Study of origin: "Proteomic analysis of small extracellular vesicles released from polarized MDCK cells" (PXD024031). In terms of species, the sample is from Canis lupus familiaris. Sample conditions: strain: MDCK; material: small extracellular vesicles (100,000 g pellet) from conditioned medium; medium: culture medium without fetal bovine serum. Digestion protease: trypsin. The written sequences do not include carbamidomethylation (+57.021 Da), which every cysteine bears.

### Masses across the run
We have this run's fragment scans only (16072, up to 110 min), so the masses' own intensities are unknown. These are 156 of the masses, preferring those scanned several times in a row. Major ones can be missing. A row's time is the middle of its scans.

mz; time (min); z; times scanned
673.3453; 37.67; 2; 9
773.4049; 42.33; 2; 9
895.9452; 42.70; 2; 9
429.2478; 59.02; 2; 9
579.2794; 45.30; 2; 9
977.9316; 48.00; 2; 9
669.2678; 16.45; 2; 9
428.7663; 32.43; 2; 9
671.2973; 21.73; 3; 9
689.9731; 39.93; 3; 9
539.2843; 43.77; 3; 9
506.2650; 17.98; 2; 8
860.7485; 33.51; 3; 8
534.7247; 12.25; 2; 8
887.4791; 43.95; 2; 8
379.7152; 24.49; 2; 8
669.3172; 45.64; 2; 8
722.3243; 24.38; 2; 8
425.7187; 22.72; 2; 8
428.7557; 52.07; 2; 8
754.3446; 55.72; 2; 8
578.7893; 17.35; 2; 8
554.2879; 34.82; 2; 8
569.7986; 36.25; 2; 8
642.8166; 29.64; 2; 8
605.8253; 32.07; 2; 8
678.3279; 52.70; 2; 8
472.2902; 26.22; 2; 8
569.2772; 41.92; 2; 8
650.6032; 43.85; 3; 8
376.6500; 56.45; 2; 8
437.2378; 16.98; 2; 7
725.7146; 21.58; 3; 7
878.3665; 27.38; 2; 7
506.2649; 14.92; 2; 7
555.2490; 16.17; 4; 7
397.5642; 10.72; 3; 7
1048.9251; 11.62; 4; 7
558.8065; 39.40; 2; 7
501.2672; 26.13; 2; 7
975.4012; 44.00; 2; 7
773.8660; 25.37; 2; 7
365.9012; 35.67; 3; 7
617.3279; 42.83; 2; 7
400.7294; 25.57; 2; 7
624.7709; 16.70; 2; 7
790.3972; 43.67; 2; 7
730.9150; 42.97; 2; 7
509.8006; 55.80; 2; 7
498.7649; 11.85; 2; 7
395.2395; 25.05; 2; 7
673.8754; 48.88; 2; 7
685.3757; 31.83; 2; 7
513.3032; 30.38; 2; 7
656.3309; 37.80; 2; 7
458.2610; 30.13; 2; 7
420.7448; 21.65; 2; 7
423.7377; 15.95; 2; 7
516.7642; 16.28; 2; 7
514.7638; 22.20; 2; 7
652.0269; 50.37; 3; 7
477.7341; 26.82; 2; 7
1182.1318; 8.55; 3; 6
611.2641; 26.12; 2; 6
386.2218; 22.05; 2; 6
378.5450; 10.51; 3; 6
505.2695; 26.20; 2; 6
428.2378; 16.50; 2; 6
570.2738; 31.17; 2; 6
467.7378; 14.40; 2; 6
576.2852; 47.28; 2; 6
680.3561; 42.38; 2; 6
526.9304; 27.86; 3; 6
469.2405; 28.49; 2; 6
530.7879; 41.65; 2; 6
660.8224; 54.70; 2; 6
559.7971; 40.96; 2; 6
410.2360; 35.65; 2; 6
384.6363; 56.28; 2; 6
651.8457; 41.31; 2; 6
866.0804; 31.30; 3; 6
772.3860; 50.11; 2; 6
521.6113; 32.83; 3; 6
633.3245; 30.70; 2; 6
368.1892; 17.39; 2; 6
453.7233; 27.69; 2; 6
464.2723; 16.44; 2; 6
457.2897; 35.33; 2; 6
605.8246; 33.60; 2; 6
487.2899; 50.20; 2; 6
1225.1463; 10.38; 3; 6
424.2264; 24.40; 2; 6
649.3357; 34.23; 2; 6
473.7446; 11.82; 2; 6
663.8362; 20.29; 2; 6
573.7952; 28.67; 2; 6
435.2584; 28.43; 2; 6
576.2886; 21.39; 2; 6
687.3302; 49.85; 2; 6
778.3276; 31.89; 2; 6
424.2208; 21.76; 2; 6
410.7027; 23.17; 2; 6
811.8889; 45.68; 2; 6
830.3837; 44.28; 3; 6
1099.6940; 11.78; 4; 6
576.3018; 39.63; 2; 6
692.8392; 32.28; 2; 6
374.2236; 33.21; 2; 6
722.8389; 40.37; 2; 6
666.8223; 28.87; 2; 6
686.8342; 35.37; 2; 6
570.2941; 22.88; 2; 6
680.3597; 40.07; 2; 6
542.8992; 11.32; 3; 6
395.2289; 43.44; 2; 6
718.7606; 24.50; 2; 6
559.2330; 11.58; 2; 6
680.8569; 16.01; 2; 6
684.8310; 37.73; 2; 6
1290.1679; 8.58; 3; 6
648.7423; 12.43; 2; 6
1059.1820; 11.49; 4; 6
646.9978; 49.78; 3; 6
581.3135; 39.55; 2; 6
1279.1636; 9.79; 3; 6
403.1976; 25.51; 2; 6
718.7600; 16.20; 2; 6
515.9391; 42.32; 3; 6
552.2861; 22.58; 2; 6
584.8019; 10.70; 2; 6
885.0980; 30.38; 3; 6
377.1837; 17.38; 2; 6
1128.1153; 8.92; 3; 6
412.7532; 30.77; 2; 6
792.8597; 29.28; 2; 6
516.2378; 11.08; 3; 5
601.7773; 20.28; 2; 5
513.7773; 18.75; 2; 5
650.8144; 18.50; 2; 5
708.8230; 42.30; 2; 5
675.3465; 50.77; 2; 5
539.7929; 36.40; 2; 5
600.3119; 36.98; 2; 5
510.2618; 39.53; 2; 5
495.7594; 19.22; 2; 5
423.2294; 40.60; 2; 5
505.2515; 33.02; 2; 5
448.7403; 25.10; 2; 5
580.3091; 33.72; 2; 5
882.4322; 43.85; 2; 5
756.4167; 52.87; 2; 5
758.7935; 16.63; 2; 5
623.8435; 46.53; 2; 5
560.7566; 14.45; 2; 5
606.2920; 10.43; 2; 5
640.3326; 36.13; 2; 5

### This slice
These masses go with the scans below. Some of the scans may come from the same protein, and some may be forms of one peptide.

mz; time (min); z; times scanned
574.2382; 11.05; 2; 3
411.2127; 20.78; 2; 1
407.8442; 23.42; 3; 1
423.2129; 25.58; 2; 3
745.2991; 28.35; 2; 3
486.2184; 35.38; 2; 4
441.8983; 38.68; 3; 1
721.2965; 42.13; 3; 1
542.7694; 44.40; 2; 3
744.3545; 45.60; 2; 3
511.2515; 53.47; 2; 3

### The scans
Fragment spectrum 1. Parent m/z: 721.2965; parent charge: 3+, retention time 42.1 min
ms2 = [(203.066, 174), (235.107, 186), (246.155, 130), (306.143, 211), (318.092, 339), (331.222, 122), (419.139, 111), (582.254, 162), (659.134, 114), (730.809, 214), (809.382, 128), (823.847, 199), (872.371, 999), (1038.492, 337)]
Leading candidate: SDDTPWCSTTADYDTDRR - high
Source protein: Matrix metalloproteinase-9 (MMP9, O18733)
What each peak is:
872.371: y14(2+)
318.092: b3
730.809: y12(2+)
823.847: y13(2+)
203.066: b2
331.222: y2
419.139: b4

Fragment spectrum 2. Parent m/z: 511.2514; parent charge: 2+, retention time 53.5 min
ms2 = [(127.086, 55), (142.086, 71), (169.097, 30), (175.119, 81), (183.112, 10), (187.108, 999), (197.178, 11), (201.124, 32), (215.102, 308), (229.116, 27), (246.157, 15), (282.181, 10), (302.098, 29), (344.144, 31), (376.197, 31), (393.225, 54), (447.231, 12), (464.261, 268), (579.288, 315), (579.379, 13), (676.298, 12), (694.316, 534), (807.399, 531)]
Leading candidate: DVIDDAFAR - very high
Source protein: Matrix metalloproteinase-9 (MMP9, O18733)
What each peak is:
187.108: a2
694.316: y6
807.399: y7
579.288: y5
215.102: b2
464.261: y4
175.119: y1
393.225: y3
201.124: internal-ID-28
376.197: y3-17
344.144: internal-IDD
302.098: internal-DDA
229.116: internal-ID
246.157: y2
447.231: y4-17
676.298: y6-18

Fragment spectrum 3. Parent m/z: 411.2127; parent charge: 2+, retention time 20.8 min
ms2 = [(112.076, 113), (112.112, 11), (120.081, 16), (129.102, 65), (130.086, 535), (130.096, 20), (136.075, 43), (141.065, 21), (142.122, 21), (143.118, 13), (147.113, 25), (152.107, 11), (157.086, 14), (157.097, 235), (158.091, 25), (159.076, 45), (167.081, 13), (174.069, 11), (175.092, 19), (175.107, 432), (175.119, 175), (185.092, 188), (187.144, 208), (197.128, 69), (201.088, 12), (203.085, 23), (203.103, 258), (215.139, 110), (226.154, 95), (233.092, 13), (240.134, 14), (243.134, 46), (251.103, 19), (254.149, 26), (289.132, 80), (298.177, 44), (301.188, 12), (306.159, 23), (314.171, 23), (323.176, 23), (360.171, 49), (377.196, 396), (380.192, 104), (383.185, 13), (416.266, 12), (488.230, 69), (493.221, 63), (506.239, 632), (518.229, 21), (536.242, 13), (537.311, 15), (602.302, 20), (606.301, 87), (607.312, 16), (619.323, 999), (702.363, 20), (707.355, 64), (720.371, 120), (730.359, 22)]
Leading candidate: TTLEAMR - very high
Source protein: Matrix metalloproteinase-9 (MMP9, O18733)
What each peak is:
619.323: y5
506.239: y4
175.107: a2
377.196: y3
203.103: b2
187.144: internal-TL-28
185.092: b2-18
175.119: y1
720.371: y6
215.139: internal-TL
289.132: y2-17
488.230: y4-18
197.128: internal-TL-18
360.171: y3-17
243.134: internal-LE
298.177: b3-18
158.091: y1-17
314.171: internal-LEA
203.085: internal-AM
306.159: y2
602.302: y5-17
702.363: y6-18
175.092: internal-AM-28
201.088: internal-EA

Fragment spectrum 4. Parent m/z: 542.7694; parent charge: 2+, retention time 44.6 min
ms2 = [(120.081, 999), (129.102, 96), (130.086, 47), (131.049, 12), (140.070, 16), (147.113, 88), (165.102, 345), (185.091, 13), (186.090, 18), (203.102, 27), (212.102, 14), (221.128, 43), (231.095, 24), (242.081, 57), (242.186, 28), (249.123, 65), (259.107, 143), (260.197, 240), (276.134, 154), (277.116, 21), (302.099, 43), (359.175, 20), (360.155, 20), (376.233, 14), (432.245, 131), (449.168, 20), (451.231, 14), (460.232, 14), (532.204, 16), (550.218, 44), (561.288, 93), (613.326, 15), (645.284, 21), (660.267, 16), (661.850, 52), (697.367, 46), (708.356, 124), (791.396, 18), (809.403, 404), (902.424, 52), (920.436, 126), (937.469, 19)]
Leading candidate: FQTFEGDLK - very high
Source protein: Matrix metalloproteinase-9 (MMP9, O18733)
What each peak is:
120.081: immonium F
809.403: y7
260.197: y2
276.134: b2
259.107: b2-17
432.245: y4
920.436: y8-17
708.356: y6
129.102: y1-18
561.288: y5
147.113: y1
249.123: internal-TF
130.086: y1-17
302.099: internal-EGD
221.128: internal-TF-28
242.186: y2-18
277.116: internal-FE
449.168: internal-FEGD
359.175: b3-18
360.155: b3-17
937.469: y8
791.396: y7-18
460.232: y8-18(2+)

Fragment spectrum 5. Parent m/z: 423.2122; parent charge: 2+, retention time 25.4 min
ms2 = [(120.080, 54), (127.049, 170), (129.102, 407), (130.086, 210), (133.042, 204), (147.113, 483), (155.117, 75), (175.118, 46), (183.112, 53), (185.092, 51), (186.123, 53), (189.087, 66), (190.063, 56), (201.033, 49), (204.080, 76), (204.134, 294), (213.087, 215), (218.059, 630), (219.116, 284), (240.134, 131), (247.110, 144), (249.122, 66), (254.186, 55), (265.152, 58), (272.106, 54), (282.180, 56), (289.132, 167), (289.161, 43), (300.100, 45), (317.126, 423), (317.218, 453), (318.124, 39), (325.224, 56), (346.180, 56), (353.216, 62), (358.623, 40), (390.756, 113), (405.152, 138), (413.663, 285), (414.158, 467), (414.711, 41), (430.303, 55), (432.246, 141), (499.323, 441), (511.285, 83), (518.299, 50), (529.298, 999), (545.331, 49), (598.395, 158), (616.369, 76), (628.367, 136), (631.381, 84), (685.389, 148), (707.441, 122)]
Leading candidate: CGVPDLGK - very high
Source protein: Matrix metalloproteinase-9 (MMP9, O18733)
What each peak is:
529.298: y5
218.059: b2
147.113: y1
317.218: y3
317.126: b3
129.102: y1-18
204.134: y2
213.087: internal-PD
130.086: y1-17
133.042: a1
289.132: a3
685.389: y7
432.246: y4
628.367: y6
511.285: y5-18
265.152: y5(2+)
190.063: a2
186.123: y2-18
185.092: internal-PD-28

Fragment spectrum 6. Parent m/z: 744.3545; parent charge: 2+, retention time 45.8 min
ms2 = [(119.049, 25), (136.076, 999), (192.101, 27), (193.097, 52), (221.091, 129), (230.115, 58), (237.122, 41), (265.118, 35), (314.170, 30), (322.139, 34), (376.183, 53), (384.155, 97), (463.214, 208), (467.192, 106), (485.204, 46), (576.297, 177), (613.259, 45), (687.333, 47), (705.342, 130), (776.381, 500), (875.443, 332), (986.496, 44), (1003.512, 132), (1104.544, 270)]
Leading candidate: YGYTQVAELSNDK - very high
Source protein: Matrix metalloproteinase-9 (MMP9, O18733)
What each peak is:
136.076: immonium Y
776.381: y7
875.443: y8
1104.544: y10
463.214: y4
576.297: y5
1003.512: y9
705.342: y6
221.091: b2
467.192: b4-18
384.155: b3
230.115: internal-TQ
376.183: y3
193.097: a2
687.333: y6-18
485.204: b4
613.259: b5
237.122: internal-YT-28
265.118: internal-YT
322.139: internal-GYT
314.170: internal-AEL

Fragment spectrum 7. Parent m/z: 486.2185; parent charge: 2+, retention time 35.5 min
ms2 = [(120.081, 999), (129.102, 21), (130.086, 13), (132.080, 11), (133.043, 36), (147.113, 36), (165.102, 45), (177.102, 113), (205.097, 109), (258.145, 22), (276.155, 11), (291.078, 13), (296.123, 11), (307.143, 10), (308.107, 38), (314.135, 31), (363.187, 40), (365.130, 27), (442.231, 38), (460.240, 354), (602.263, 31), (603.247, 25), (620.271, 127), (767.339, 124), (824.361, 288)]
Leading candidate: FGFCPSEK - very high
Source protein: Matrix metalloproteinase-9 (MMP9, O18733)
What each peak is:
120.081: immonium F
460.240: y4
824.361: y7
620.271: y5
767.339: y6
177.102: a2
205.097: b2
363.187: y3
442.231: y4-18
308.107: internal-FC
147.113: y1
133.043: immonium C(cam)
602.263: y5-18
314.135: internal-PSE
365.130: internal-GFC
603.247: y5-17
258.145: y2-18
129.102: y1-18
130.086: y1-17
296.123: internal-PSE-18
276.155: y2

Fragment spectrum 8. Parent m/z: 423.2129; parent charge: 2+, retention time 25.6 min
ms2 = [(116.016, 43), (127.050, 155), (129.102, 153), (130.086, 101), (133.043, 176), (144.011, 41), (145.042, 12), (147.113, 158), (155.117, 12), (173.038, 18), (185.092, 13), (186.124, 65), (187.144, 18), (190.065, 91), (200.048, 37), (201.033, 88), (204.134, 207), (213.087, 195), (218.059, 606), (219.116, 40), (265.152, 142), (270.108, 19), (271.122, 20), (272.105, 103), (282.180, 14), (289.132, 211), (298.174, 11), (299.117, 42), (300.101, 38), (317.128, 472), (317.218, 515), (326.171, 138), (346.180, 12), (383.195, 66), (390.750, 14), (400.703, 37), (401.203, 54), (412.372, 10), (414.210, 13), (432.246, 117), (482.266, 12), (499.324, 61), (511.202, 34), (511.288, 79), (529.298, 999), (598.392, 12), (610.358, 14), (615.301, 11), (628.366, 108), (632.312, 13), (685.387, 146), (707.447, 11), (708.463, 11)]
The same precursor as scan 5 and at about the same time. Recurring here: that scan's y1, y2, y3, y4, y5, y5(2+), y6 and y7.
Leading candidate: CGVPDLGK - very high
Source protein: Matrix metalloproteinase-9 (MMP9, O18733)
What each peak is:
529.298: y5
218.059: b2
317.218: y3
317.128: b3
289.132: a3
204.134: y2
213.087: internal-PD
133.043: a1
147.113: y1
129.102: y1-18
685.387: y7
265.152: y5(2+)
326.171: internal-PDL
432.246: y4
628.366: y6
130.086: y1-17
190.065: a2
511.288: y5-18
383.195: internal-PDLG
186.124: y2-18
299.117: b3-18
200.048: b2-18
511.202: b5-18
610.358: y6-18
414.210: parent-18(2+)
185.092: internal-PD-28

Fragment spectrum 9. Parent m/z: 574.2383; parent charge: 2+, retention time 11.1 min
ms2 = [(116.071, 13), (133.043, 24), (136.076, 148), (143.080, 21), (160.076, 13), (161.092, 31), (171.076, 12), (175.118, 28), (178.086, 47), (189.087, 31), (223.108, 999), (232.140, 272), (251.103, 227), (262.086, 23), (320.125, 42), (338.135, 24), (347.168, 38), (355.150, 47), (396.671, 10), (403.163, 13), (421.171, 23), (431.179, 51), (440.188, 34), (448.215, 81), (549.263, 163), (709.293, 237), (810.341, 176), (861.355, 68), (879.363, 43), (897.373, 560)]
Leading candidate: SYSTCTTDGR - very high
Source protein: Matrix metalloproteinase-9 (MMP9, O18733)
What each peak is:
223.108: a2
897.373: y8
232.140: y2
709.293: y6
251.103: b2
810.341: y7
549.263: y5
136.076: immonium Y
448.215: y4
355.150: y6(2+)
879.363: y8-18
320.125: b3-18
347.168: y3
440.188: y8-18(2+)
189.087: internal-ST
161.092: internal-ST-28
175.118: y1
338.135: b3
133.043: immonium C(cam)
262.086: internal-TC
421.171: b4-18
171.076: internal-ST-18
396.671: y7-18(2+)

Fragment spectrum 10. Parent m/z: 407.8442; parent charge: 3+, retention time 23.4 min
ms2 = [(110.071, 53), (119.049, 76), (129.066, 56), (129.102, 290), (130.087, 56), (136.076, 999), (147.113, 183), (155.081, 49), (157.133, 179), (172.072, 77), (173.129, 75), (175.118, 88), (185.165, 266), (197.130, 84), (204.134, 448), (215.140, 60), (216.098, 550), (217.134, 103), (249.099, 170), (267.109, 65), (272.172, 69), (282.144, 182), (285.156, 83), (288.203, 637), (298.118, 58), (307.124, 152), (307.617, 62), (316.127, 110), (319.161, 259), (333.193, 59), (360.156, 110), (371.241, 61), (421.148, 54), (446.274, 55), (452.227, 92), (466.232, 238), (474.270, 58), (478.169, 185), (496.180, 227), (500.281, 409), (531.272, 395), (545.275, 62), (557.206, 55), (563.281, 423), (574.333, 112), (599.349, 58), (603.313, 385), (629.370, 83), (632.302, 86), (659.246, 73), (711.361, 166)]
Leading candidate: EHGDGYPFDGK - very high
Source protein: Matrix metalloproteinase-9 (MMP9, O18733)
What each peak is:
136.076: immonium Y
204.134: y2
563.281: y5
129.102: y1-18
319.161: y3
466.232: y4
496.180: b5
478.169: b5-18
147.113: y1
282.144: y5(2+)
249.099: b2-18
360.156: internal-PFD
659.246: b6
267.109: b2
545.275: y5-18
130.087: y1-17
421.148: b4-18
110.071: immonium H

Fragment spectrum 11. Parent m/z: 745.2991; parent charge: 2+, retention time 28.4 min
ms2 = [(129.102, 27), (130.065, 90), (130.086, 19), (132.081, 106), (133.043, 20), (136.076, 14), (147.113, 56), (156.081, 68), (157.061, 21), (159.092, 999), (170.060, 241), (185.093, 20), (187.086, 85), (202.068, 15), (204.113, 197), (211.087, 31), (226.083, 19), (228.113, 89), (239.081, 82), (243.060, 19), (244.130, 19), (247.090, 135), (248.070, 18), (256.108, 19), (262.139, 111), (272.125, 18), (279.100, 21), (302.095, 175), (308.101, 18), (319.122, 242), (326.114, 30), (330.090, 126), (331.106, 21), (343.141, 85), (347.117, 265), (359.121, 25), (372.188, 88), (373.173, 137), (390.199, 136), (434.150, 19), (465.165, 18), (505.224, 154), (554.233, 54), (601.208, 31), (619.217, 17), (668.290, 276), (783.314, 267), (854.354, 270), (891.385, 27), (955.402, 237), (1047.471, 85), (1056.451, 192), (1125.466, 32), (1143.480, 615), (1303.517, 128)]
Leading candidate: WCSTTADYDQDK - very high
Source protein: Matrix metalloproteinase-9 (MMP9, O18733)
What each peak is:
159.092: immonium W
1143.480: y10
668.290: y5
854.354: y7
783.314: y6
347.117: b2
319.122: a2
955.402: y8
1056.451: y9
505.224: y4
373.173: y3-17
390.199: y3
1303.517: y11
262.139: y2
372.188: y3-18
147.113: y1
1125.466: y10-18
129.102: y1-18
359.121: internal-DQD
279.100: internal-DY
133.043: immonium C(cam)
434.150: b3
130.086: y1-17
244.130: y2-18
465.165: internal-ADYD
248.070: internal-CS
136.076: immonium Y

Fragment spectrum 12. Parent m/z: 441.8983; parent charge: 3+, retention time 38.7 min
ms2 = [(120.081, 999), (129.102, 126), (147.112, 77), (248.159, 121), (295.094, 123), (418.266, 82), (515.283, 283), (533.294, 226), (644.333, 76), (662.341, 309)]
Leading candidate: KLDSAFEDGLTK - very high
Source protein: Matrix metalloproteinase-9 (MMP9, O18733)
What each peak is:
120.081: immonium F
662.341: b6
515.283: b5
533.294: y5
129.102: y1-18
248.159: y2
418.266: y4
147.112: y1
644.333: b6-18

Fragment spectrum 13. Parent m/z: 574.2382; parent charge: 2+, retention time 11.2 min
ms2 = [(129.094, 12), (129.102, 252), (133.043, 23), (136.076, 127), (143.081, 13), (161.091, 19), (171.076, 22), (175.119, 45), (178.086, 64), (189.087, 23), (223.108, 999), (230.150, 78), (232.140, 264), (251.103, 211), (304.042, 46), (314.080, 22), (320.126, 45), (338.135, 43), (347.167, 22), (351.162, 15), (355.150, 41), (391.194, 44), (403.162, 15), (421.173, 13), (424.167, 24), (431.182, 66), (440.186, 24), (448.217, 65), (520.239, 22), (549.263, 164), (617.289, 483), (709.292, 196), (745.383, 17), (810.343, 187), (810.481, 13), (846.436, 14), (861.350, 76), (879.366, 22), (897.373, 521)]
Same precursor as scan 9 and at about the same time. The peaks in common include scan 9's y2, y3, y4, y5, y6, y6(2+), y7 and y8.
Leading candidate: SYSTCTTDGR - very high
Source protein: Matrix metalloproteinase-9 (MMP9, O18733)
What each peak is:
223.108: a2
897.373: y8
232.140: y2
251.103: b2
709.292: y6
810.343: y7
549.263: y5
136.076: immonium Y
448.217: y4
320.126: b3-18
175.119: y1
338.135: b3
355.150: y6(2+)
440.186: y8-18(2+)
133.043: immonium C(cam)
189.087: internal-ST
879.366: y8-18
171.076: internal-ST-18
347.167: y3
161.091: internal-ST-28
421.173: b4-18

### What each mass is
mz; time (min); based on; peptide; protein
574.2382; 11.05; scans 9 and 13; SYSTCTTDGR; MMP9
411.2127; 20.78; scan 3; TTLEAMR; MMP9
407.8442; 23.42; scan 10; EHGDGYPFDGK; MMP9
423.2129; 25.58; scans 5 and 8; CGVPDLGK; MMP9
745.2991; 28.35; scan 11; WCSTTADYDQDK; MMP9
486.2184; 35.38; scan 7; FGFCPSEK; MMP9
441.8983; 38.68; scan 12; KLDSAFEDGLTK; MMP9
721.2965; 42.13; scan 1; SDDTPWCSTTADYDTDRR; MMP9
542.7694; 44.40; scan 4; FQTFEGDLK; MMP9
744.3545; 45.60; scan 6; YGYTQVAELSNDK; MMP9
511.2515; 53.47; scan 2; DVIDDAFAR; MMP9

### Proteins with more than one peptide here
- Scans 1, 2, 3, 4, 5, 6, 7, 8, 9, 10, 11, 12 and 13: 11 peptides of Matrix metalloproteinase-9 (MMP9, O18733). These scans cover residues 52-64, 89-95, 99-115, 135-143, 174-184, 250-275, 298-307, 313-324 and 563-574 of its 704 residues.